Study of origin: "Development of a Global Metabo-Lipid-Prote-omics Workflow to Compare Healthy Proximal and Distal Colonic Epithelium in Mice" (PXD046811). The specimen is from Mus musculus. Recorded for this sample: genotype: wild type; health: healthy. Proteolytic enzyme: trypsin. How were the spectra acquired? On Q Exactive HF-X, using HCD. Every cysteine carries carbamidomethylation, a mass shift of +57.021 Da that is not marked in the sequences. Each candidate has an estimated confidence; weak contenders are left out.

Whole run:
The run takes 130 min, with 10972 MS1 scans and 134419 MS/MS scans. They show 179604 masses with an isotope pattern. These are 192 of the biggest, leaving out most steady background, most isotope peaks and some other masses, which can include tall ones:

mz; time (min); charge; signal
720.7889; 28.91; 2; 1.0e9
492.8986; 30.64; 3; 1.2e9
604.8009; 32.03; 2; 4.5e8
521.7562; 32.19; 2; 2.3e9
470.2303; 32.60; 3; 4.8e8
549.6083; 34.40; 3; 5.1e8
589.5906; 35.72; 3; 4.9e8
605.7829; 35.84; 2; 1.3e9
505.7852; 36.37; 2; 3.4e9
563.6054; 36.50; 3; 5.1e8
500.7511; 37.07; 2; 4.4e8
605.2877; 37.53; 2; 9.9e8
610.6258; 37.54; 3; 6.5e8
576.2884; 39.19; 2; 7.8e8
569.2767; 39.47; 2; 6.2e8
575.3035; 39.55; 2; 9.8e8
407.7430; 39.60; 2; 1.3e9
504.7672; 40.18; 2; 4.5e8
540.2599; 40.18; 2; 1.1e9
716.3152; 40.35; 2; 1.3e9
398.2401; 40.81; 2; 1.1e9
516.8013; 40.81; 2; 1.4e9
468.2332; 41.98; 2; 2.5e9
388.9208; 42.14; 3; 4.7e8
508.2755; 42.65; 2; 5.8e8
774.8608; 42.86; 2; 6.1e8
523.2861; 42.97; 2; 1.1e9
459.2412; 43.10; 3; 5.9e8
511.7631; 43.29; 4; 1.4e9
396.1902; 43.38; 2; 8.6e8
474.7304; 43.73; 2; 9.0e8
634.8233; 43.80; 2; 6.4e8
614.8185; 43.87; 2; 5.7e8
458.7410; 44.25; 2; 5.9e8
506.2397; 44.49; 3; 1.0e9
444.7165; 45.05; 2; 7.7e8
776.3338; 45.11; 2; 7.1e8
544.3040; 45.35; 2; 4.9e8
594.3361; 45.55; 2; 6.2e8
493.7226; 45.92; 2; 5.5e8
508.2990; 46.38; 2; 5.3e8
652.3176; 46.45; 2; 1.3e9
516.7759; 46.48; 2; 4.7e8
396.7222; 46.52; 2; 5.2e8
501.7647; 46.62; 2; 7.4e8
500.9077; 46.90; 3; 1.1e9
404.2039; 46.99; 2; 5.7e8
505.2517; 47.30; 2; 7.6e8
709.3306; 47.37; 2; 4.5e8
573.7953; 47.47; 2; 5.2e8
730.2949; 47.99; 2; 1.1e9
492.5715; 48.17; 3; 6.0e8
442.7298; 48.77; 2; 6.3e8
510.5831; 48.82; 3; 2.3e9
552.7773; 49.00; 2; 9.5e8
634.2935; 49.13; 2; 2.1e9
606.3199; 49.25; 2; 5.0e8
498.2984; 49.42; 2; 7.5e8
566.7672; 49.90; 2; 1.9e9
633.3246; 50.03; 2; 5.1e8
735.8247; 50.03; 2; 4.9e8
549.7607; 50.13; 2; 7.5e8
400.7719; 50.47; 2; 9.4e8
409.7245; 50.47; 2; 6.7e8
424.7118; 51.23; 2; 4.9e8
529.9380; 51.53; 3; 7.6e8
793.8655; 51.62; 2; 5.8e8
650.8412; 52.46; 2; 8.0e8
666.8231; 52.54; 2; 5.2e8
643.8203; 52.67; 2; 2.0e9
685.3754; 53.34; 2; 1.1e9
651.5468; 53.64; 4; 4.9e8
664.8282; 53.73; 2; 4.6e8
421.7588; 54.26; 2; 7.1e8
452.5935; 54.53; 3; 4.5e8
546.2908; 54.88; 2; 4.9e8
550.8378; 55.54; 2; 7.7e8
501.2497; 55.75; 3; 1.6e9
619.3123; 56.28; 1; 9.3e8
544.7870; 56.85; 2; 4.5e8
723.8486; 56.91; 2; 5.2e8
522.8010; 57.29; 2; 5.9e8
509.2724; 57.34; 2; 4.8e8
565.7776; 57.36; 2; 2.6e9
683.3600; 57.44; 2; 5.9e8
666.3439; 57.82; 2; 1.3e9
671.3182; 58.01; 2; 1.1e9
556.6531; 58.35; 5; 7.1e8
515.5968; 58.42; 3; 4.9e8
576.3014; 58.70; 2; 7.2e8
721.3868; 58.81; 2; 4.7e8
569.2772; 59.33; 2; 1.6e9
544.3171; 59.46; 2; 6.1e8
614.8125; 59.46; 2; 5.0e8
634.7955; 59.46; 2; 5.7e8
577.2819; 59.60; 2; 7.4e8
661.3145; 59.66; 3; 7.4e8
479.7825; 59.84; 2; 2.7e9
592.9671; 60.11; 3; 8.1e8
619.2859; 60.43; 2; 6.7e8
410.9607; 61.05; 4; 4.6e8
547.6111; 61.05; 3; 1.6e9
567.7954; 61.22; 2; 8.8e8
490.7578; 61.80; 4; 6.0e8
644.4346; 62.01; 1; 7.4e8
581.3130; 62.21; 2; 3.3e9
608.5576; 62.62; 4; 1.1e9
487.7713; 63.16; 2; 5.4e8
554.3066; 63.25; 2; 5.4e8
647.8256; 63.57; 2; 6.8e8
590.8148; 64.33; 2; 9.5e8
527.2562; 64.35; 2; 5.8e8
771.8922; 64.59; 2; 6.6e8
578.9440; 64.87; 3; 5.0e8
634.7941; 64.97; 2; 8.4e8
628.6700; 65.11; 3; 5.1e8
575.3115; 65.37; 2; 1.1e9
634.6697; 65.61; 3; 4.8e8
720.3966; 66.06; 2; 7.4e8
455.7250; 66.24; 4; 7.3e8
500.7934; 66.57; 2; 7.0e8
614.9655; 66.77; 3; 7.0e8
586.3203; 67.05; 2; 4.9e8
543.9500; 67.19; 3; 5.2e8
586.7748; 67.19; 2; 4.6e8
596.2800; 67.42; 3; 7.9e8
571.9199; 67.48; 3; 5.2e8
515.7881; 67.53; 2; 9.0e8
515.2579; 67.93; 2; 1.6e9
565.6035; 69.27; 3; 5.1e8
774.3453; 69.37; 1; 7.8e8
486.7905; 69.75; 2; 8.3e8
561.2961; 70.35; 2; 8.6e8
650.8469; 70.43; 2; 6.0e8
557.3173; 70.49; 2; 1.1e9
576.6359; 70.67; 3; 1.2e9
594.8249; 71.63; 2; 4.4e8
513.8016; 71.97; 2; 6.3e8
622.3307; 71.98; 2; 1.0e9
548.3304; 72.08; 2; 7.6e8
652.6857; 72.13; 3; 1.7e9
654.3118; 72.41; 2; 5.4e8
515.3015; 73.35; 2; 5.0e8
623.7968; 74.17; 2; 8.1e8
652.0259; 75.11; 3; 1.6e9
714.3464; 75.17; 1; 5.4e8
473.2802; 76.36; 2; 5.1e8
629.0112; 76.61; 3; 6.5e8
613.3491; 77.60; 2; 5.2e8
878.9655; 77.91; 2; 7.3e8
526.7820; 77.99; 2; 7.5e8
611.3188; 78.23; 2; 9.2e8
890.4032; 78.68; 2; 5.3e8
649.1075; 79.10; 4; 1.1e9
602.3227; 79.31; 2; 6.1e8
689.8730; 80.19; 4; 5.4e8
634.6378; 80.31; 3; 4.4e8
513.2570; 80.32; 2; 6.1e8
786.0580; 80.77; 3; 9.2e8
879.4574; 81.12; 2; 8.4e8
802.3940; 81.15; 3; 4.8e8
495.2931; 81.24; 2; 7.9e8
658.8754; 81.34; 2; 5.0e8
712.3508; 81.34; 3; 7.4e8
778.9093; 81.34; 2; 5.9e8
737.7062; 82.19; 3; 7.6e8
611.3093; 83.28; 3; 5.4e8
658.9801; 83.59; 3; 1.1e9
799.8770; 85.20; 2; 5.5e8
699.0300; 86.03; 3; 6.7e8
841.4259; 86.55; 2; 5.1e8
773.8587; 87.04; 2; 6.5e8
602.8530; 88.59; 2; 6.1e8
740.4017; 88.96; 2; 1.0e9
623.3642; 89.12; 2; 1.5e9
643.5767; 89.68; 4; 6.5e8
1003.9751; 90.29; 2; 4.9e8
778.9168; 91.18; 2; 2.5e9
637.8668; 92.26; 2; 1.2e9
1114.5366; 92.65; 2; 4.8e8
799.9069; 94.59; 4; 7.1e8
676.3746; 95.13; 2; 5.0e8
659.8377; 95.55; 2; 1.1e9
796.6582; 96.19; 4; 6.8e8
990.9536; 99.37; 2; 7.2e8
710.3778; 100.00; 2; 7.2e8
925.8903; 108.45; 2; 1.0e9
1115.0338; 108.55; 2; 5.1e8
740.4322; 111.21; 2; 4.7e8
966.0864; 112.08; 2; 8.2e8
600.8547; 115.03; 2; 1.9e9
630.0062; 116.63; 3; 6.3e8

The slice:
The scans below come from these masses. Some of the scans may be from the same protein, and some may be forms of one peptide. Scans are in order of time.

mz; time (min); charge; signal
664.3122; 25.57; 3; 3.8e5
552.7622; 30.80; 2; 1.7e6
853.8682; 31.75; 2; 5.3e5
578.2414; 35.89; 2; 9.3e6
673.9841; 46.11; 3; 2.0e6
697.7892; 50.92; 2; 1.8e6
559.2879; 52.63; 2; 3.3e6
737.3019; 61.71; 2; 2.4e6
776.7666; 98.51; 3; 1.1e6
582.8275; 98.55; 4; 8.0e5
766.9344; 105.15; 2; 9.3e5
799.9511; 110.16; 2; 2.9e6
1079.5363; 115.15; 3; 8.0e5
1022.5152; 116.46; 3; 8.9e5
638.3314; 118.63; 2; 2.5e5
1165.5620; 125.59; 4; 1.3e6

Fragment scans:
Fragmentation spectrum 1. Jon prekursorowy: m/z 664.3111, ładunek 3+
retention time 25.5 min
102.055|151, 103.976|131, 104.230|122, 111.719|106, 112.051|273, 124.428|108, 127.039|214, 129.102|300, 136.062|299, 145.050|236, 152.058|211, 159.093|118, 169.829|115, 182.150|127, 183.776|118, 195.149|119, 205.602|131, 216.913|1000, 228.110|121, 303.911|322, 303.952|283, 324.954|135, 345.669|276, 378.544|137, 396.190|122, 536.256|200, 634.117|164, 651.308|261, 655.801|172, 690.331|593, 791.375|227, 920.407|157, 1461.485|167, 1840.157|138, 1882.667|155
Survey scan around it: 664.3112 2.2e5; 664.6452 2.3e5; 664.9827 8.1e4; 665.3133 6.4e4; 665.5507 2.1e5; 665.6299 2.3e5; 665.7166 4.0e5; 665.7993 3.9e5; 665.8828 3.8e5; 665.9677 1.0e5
Best match: KREQEAEEAETPSTEEK
Match probability: 60%
Other contenders: something unlisted (40%)
From: m7GpppX diphosphatase (Dcps, Q9DAR7), if the peptide is right
Fragment assignments:
mz,ion
102.06,imm. E
129.10,y1-H2O
345.67,y6 2+
396.19,y7 2+
536.26,b9 2+
651.31,b11 2+
690.33,y6
791.38,y7
920.41,y8

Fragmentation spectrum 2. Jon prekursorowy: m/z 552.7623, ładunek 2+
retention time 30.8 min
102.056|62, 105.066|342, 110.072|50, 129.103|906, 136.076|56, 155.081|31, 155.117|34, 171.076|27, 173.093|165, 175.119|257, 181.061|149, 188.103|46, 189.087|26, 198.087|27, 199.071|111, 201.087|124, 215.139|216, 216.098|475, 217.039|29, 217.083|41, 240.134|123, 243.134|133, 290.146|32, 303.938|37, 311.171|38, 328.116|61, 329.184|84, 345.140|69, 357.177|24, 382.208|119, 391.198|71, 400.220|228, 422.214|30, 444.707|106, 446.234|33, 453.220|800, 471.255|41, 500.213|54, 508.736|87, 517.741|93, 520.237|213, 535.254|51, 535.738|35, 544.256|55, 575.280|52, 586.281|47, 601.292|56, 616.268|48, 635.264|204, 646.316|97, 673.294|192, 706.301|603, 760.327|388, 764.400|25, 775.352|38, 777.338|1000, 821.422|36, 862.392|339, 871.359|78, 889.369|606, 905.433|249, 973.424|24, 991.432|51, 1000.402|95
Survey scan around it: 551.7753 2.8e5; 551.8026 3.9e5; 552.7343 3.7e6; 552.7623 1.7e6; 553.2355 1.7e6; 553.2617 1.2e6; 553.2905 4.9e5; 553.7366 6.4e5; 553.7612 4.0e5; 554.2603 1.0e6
Best match: LESEAEEAAR
Match probability: 90%
From: Transient receptor potential cation channel subfamily M member 4 (Trpm4, Q7TN37)
Fragment assignments:
mz,ion
102.06,imm. E
175.12,y1
215.14,a2
243.13,b2
446.23,y4
544.26,p-NH3 2+
575.28,y5
646.32,y6
775.35,y7
862.39,y8
973.42,y9-H2O
991.43,y9
Further peaks fit a co-eluting peptide: SQESGYYDR (2+), giving b2 216.10, y2 290.15, b3 345.14, y4 616.27, y5 673.29, y6 760.33, y7 889.37

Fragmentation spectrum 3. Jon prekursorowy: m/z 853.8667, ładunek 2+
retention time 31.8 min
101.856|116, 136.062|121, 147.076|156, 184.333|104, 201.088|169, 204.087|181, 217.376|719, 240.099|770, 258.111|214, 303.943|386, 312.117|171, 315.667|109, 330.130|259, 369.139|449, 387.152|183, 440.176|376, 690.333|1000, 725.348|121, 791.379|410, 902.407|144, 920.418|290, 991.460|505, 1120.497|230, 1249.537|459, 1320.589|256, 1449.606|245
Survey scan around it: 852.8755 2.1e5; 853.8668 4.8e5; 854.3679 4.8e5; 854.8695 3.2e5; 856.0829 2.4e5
Best match: EQEAEEAETPSTEEK
Match probability: 99%
From: m7GpppX diphosphatase (Dcps, Q9DAR7)
Fragment assignments:
mz,ion
201.09,int. EA
240.10,b2-H2O
258.11,b2
312.12,int. EAE-H2O
330.13,int. EAE
369.14,b3-H2O
387.15,b3
440.18,b4-H2O
690.33,y6
791.38,y7
902.41,y8-H2O
920.42,y8
991.46,y9
1120.50,y10
1249.54,y11
1320.59,y12
1449.61,y13

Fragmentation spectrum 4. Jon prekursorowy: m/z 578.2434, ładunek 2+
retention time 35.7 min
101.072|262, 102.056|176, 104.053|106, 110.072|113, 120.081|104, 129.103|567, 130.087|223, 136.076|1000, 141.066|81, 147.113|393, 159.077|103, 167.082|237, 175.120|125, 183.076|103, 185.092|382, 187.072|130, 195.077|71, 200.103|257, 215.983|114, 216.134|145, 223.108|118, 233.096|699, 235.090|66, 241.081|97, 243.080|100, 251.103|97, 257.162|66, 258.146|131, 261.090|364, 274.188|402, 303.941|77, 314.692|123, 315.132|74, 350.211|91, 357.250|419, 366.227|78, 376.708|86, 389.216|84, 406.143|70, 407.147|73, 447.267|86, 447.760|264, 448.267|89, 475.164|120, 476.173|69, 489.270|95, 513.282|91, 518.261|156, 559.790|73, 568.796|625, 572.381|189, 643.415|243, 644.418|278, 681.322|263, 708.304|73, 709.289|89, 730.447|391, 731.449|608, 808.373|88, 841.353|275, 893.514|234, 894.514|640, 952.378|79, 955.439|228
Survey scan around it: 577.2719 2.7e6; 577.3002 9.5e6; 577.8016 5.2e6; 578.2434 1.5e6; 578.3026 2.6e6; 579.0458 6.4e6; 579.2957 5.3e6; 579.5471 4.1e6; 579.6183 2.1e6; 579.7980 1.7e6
Best match: ADQCYEDVR
Match probability: 99%
From: Coronin-1A (Coro1a, O89053)
Fragment assignments:
mz,ion
101.07,imm. Q
102.06,imm. E
136.08,imm. Y
159.08,a2
175.12,y1
187.07,b2
257.16,y2-NH3
274.19,y2
315.13,b3
389.22,y3
475.16,b4
518.26,y4
681.32,y5
841.35,y6
952.38,y7-NH3
Further peaks fit a co-eluting peptide: EMYSASKPLK (2+), giving y1 147.11, b2 261.09, y3 357.25, y5 572.38, y6 643.42, y7 730.45, y8 893.51

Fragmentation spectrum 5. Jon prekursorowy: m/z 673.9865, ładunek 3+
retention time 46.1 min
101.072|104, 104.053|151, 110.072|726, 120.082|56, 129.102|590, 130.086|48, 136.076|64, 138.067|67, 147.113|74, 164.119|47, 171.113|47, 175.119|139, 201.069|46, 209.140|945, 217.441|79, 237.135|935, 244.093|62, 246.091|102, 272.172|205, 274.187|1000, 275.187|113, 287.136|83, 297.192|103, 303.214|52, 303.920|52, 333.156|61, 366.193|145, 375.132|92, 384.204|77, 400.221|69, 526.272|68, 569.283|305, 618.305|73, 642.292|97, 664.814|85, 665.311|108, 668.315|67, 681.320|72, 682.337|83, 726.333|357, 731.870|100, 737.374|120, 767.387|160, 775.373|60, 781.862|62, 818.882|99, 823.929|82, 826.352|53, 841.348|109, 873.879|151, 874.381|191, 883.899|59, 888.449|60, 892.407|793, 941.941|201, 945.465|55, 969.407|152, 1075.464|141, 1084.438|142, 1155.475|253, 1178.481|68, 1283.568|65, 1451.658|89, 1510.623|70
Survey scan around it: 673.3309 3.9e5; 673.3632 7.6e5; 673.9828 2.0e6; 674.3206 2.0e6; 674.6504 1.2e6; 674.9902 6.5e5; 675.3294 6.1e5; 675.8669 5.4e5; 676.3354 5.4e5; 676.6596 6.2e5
Against scan 4, this peptide measures about 864.47 Da heavier. Recurring here: scan 4's y1, y2, y5 and y6.
Best match: HVFGQPAKADQCYEDVR
Match probability: 99%
From: Coronin-1A (Coro1a, O89053)
Fragment assignments:
mz,ion
101.07,imm. Q
110.07,imm. H
120.08,imm. F
136.08,imm. Y
175.12,y1
209.14,a2
237.14,b2
244.09,int. DQ
274.19,y2
297.19,int. PAK
333.16,int. FGQ
366.19,b3-H2O
384.20,b3
526.27,b10 2+
569.28,b5
642.29,y10 2+
681.32,y5
726.33,y12 2+
737.37,b7
841.35,y6
873.88,b15 2+
874.38,b15 2+ iso1
883.90,y15-NH3 2+
892.41,y15 2+
941.94,y16 2+
969.41,y7
1084.44,y8
1155.48,y9
1283.57,y10
1451.66,y12

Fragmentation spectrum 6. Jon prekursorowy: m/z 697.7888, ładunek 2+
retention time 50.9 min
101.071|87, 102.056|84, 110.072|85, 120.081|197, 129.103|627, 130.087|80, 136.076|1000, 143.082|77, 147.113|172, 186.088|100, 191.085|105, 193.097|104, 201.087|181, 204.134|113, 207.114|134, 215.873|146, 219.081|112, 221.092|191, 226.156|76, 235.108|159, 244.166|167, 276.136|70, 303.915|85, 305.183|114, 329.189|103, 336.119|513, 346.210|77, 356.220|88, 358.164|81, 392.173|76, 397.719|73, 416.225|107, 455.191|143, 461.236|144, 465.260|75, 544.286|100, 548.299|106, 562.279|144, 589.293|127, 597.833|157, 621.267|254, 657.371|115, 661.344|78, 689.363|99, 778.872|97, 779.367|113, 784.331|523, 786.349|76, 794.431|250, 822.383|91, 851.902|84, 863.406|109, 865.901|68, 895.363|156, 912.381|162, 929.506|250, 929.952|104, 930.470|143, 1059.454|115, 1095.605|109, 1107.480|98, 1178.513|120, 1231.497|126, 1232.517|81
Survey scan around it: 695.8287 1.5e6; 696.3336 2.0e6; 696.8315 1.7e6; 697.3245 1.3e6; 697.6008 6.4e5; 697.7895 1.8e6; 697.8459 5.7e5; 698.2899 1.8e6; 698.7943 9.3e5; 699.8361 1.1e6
Best match: YGDFQYCDQAK
Match probability: 99%
From: E3 ubiquitin-protein ligase UBR2 (Ubr2, Q6WKZ8)
Fragment assignments:
mz,ion
101.07,imm. Q
120.08,imm. F
129.10,y1-H2O
130.09,y1-NH3
136.08,imm. Y
147.11,y1
193.10,a2
221.09,b2
336.12,b3
346.21,y3
461.24,y4
621.27,y5
784.33,y6
895.36,y7-NH3
912.38,y7
1059.45,y8
1231.50,y10

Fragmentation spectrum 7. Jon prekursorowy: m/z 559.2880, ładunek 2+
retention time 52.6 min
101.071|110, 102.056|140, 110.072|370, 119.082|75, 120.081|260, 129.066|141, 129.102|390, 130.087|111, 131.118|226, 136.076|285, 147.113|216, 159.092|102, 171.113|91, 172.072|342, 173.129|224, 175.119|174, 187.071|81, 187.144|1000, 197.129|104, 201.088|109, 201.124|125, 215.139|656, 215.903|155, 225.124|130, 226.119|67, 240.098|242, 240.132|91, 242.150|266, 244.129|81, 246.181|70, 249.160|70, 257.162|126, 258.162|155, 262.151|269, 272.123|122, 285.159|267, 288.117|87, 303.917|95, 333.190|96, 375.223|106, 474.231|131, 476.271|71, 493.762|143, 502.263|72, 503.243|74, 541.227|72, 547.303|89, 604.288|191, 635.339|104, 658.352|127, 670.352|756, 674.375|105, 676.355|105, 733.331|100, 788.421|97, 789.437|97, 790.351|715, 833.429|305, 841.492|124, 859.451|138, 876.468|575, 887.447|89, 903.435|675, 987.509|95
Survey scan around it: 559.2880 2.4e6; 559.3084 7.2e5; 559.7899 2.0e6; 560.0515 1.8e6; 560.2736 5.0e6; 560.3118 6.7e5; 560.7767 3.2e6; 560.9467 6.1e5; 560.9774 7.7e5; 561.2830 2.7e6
Best match: TLLGETCAPR
Match probability: 99%
From: Transient receptor potential cation channel subfamily M member 4 (Trpm4, Q7TN37)
Fragment assignments:
mz,ion
102.06,imm. E
175.12,y1
187.14,a2
197.13,b2-H2O
215.14,b2
288.12,int. GET
503.24,y4
604.29,y5
733.33,y6
790.35,y7
903.44,y8
Further peaks fit a co-eluting peptide: IQSLEATVEK (2+), giving y1 147.11, b2 242.15, y3 375.22, y4 476.27, y6 676.36, y7 789.44, y8 876.47

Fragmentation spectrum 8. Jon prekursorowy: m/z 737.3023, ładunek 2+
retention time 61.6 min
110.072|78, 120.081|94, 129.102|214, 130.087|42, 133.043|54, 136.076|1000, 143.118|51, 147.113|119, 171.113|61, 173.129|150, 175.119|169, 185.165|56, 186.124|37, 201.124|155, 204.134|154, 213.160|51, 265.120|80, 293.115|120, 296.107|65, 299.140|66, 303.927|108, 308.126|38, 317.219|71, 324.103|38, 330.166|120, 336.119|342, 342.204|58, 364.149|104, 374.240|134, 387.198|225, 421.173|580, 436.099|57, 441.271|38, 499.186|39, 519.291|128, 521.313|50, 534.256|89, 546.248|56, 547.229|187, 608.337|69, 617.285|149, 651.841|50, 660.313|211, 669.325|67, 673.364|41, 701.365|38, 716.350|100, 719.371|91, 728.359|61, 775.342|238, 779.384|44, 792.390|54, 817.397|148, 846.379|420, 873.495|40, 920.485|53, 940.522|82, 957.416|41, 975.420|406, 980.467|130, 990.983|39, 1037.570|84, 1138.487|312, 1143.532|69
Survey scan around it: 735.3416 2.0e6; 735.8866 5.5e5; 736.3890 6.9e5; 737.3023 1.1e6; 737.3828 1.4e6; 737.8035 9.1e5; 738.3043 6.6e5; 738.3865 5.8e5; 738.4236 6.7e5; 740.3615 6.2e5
Best match: DGYYEADLCPDR
Match probability: 99%
From: Transcription factor p65 (Rela, Q04207)
Fragment assignments:
mz,ion
133.04,imm. C(cam)
136.08,imm. Y
175.12,y1
265.12,int. YE-CO
293.12,int. YE
308.13,a3
336.12,b3
364.15,int. YEA
387.20,y3
499.19,b4
547.23,y4
660.31,y5
775.34,y6
846.38,y7
957.42,y8-H2O
975.42,y8
1138.49,y9

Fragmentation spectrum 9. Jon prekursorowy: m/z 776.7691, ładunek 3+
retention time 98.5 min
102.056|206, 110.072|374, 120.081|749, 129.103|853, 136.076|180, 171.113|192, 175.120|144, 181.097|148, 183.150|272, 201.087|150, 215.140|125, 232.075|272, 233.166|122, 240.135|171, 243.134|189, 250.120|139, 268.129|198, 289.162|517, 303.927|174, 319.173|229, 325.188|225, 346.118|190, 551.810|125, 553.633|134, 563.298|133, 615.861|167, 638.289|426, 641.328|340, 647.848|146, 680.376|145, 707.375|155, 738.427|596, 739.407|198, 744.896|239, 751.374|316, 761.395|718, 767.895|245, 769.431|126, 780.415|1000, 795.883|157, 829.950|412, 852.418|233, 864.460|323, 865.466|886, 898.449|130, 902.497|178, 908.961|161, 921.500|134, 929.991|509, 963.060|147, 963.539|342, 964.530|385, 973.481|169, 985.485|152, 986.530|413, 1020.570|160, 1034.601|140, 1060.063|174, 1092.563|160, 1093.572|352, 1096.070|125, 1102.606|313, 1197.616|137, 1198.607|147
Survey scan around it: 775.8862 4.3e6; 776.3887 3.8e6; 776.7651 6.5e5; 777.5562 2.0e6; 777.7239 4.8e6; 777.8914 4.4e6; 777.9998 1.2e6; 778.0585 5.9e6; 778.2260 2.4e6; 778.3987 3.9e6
Best match: DPAGRPLLLTPVLSHPIFDNR
Match probability: 99%
From: Transcription factor p65 (Rela, Q04207)
Fragment assignments:
mz,ion
110.07,imm. H
120.08,imm. F
175.12,y1
289.16,y2
615.86,b12 2+
647.85,y11 2+
707.38,b7
738.43,y20 3+
761.40,y6
898.45,y7
963.06,b18 2+
985.49,y8
1020.57,b19 2+
1034.60,b10
1197.62,y10
Further peaks fit a co-eluting peptide: ACNLEVILGFDGSR (2+), giving b2 232.08, y3 319.17, b3 346.12, y6 638.29, y7 751.37, y8 864.46, y10 1092.56

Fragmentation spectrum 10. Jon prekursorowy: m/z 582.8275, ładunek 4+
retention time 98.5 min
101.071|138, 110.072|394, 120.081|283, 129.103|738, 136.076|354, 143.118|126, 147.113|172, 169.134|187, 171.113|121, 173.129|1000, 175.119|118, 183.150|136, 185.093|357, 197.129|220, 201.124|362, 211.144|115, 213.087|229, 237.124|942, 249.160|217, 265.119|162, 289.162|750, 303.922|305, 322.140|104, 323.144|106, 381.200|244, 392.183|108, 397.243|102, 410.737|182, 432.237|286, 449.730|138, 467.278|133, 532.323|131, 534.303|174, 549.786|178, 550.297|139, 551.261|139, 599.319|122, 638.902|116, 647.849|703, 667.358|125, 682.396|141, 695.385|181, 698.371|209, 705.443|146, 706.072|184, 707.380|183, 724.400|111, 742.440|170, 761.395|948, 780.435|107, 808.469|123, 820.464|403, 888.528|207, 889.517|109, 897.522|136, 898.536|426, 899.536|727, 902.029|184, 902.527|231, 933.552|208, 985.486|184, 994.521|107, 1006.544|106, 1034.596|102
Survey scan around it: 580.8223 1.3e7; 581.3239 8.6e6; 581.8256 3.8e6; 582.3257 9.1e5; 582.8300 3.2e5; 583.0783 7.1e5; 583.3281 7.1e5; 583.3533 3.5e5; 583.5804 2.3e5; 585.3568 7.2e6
Same neutral mass as scan 9, in a different charge state and at about the same time. The peaks in common include scan 9's b7, b10, y1, y2, y6, y8 and y11 2+.
Best match: DPAGRPLLLTPVLSHPIFDNR
Match probability: 99%
From: Transcription factor p65 (Rela, Q04207)
Fragment assignments:
mz,ion
110.07,imm. H
120.08,imm. F
169.13,int. PV-CO
173.13,int. LS-CO
175.12,y1
183.15,int. PL-CO
185.09,a2
197.13,int. PV
201.12,int. LS
211.14,int. PL
213.09,b2
289.16,y2
381.20,y6 2+
397.24,int. PVLS
410.74,b8 2+
432.24,y11 3+
449.73,y7 2+
467.28,b9 2+
534.30,int. PVLSH
549.79,y9 2+
551.26,y4
599.32,y10 2+
647.85,y11 2+
682.40,y18 3+
698.37,y12 2+
706.07,y19 3+
707.38,b7
761.40,y6
820.46,b8
889.52,b17 2+
933.55,b9
985.49,y8
1034.60,b10

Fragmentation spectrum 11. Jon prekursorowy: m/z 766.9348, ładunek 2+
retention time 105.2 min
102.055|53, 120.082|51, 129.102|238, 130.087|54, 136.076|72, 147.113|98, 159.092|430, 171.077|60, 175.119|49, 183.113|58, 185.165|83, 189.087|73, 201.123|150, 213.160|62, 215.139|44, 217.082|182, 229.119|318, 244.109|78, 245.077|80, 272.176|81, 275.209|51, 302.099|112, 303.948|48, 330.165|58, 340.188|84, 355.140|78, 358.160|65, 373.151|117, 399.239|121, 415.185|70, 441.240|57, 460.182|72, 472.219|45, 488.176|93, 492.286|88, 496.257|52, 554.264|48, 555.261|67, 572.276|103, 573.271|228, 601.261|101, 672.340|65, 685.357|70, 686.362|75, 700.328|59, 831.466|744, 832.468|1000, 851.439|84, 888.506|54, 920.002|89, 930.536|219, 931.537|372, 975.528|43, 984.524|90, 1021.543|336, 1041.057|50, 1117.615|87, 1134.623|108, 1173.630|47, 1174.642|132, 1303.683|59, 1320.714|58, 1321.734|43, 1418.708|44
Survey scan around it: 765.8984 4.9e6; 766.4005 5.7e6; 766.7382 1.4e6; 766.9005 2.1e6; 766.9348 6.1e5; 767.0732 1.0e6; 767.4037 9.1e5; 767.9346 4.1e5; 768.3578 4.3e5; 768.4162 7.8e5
Best match: LVWLGLNQLYSAR
Match probability: 75%
Other contenders: IVWLGLNQLYSAR (25%)
I/L variants: identical fragment masses.
From: Lymphocyte antigen 75 (Ly75, Q60767)
Fragment assignments for the leading candidate:
mz,ion
136.08,imm. Y
159.09,imm. W
175.12,y1
185.17,a2
213.16,b2
399.24,b3
496.26,y4
851.44,y7
1021.54,y9
1134.62,y10
1303.68,y11-NH3
1320.71,y11
Further peaks fit a co-eluting peptide: LDEGWVPLETMIK (2+), giving y1 147.11, b2 229.12, b3 358.16, b4 415.19, y4 492.29, b5 601.26, b6 700.33, y7 831.47, y8 930.54, y10 1173.63

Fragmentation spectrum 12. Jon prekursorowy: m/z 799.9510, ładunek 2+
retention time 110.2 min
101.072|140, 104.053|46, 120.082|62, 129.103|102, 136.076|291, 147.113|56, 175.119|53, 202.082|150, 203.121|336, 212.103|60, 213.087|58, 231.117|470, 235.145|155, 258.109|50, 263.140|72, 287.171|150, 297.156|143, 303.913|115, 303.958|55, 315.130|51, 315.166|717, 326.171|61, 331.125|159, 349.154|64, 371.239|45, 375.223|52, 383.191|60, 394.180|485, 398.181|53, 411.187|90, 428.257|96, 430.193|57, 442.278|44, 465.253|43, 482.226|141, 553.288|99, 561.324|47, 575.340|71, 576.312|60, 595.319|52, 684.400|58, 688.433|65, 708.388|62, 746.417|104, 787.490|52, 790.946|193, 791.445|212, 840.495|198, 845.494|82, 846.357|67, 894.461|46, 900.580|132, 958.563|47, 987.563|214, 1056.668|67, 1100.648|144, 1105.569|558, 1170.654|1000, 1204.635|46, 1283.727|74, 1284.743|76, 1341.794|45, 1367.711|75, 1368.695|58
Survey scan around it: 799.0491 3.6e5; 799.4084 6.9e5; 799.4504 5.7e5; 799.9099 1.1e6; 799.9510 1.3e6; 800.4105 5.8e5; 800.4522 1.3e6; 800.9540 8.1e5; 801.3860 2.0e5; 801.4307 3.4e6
Best match: QEGLALFGVELAPVR
Match probability: 99%
From: Pre-B-cell leukemia transcription factor-interacting protein 1 (Pbxip1, Q3TVI8)
Fragment assignments:
mz,ion
101.07,a1
120.08,imm. F
175.12,y1
258.11,b2
315.13,b3
371.24,y3
411.19,b4-NH3
442.28,y4
482.23,b5-NH3
684.40,y6
790.95,p-H2O 2+
791.45,p-NH3 2+
840.50,y8
987.56,y9
1100.65,y10
1341.79,y13
Further peaks fit a co-eluting peptide: SDQVNGVLVLSLLDK (2+), giving y1 147.11, b3 331.13, y3 375.22, b4 430.19, y5 575.34, y7 787.49, y8 900.58, y10 1056.67

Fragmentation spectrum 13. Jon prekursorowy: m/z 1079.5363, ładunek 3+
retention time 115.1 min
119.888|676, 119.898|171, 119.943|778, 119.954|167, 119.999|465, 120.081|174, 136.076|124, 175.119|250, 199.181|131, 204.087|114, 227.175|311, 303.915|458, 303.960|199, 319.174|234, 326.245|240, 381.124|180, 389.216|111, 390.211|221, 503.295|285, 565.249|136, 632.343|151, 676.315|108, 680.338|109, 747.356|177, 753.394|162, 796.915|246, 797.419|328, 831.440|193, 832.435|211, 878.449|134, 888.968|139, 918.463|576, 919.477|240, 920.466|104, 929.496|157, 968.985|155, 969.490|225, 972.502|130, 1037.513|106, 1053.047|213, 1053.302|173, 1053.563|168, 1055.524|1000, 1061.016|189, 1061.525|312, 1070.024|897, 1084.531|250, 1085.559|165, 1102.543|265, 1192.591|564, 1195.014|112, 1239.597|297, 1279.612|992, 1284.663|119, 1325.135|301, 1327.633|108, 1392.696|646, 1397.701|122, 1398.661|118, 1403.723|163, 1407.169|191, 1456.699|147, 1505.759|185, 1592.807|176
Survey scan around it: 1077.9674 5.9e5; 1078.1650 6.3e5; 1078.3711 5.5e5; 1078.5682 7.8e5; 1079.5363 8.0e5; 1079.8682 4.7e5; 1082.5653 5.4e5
Best match: no confident match

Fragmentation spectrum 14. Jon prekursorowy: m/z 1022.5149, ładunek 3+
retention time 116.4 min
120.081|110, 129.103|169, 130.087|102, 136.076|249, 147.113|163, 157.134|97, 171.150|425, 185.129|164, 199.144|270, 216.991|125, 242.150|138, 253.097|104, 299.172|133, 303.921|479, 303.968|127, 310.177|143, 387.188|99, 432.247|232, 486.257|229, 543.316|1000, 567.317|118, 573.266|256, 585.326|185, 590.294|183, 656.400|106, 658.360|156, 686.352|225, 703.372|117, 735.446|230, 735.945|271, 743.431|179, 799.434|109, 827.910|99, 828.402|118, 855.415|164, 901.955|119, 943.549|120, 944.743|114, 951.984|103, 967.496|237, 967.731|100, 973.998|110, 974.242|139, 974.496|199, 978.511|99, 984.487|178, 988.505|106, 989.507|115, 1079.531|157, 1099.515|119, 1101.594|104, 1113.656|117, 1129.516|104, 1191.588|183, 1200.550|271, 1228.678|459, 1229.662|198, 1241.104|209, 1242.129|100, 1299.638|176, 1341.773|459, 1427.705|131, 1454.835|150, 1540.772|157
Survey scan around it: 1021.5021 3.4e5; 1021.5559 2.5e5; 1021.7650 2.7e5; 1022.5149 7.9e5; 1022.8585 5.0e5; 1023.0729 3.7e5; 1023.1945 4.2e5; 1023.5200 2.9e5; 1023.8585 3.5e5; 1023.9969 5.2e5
Best match: VVGSELVDTYTVYVIQVTDGNHEWTIK
Match probability: 90%
From: Nischarin (Nisch, Q80TM9)
Fragment assignments:
mz,ion
129.10,y1-H2O
130.09,y1-NH3
136.08,imm. Y
147.11,y1
171.15,a2
199.14,b2
387.19,int. GSEL
567.32,b6-H2O
585.33,b6
658.36,y5-H2O
799.43,b8
901.96,y15 2+
984.49,y8
1099.52,y9
1191.59,y20 2+
1200.55,y10
1241.10,y21 2+
1299.64,y11
1427.71,y12
1540.77,y13
Further peaks fit a co-eluting peptide: ALNAGYILNGLTVSIPGLEK (2+), giving b2 185.13, b3 299.17, y5 543.32, b6 590.29, y6 656.40, b7 703.37, y7 743.43, y9 943.55, y11 1113.66

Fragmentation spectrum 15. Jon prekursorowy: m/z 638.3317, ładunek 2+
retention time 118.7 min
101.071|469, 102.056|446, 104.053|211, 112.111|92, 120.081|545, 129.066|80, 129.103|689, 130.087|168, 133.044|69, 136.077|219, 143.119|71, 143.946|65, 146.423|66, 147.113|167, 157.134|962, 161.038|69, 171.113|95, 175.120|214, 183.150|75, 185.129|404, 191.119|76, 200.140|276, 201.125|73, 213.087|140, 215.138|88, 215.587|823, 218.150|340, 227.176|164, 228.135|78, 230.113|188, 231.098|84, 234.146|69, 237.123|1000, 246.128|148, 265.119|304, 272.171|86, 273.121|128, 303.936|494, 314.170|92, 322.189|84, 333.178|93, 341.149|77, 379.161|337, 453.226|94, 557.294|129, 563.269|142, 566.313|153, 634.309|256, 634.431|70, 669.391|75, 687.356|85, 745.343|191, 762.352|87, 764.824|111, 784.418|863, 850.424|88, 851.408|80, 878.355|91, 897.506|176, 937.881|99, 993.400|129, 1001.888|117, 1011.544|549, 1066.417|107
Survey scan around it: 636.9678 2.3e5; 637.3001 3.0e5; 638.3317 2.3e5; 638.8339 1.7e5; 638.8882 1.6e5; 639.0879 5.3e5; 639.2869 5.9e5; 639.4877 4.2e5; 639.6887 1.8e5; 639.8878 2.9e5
Best match: TYNIFAIMFR
Match probability: 99%
From: E3 ubiquitin-protein ligase UBR2 (Ubr2, Q6WKZ8)
Fragment assignments:
mz,ion
104.05,imm. M
120.08,imm. F
136.08,imm. Y
175.12,y1
237.12,a2
265.12,b2
322.19,y2
379.16,b3
453.23,y3
566.31,y4
784.42,y6
897.51,y7
1011.54,y8

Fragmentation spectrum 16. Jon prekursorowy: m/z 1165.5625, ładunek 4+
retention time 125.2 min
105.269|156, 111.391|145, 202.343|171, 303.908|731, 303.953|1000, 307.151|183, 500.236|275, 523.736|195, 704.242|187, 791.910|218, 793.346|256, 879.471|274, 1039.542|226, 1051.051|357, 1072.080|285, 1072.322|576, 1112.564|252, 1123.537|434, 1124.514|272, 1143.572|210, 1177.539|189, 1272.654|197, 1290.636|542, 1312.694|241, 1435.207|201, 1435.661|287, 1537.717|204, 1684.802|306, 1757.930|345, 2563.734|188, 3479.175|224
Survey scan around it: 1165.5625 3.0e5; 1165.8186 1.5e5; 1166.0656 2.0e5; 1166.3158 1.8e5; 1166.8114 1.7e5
Best match: unknown

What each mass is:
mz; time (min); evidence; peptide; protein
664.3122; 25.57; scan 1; KREQEAEEAETPSTEEK (uncertain); Dcps, if the peptide is right
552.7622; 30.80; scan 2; LESEAEEAAR; Trpm4
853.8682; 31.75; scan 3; EQEAEEAETPSTEEK; Dcps
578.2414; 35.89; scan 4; ADQCYEDVR; Coro1a
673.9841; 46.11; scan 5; HVFGQPAKADQCYEDVR; Coro1a
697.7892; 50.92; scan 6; YGDFQYCDQAK; Ubr2
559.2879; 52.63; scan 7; TLLGETCAPR; Trpm4
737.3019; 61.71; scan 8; DGYYEADLCPDR; Rela
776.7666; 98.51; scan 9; DPAGRPLLLTPVLSHPIFDNR; Rela
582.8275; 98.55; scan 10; DPAGRPLLLTPVLSHPIFDNR; Rela
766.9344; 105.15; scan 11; LVWLGLNQLYSAR (I or L uncertain); Ly75
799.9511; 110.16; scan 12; QEGLALFGVELAPVR; Pbxip1
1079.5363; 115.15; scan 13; unknown; -
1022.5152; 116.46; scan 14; VVGSELVDTYTVYVIQVTDGNHEWTIK; Nisch
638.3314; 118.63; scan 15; TYNIFAIMFR; Ubr2
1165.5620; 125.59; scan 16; unknown; -

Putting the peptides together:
- Scans 2 and 7: 2 peptides of Transient receptor potential cation channel subfamily M member 4 (Trpm4, Q7TN37). These scans cover residues 509-518 and 602-611 of its 1213 residues.
- Scans 4 and 5: 2 peptides of Coronin-1A (Coro1a, O89053). These scans cover residues 13-29 of its 461 residues.
- Scans 6 and 15: 2 peptides of E3 ubiquitin-protein ligase UBR2 (Ubr2, Q6WKZ8). These scans cover residues 191-200 and 274-284 of its 1755 residues.
- Scans 8, 9 and 10: 2 peptides of Transcription factor p65 (Rela, Q04207). These scans cover residues 97-108 and 167-187 of its 549 residues.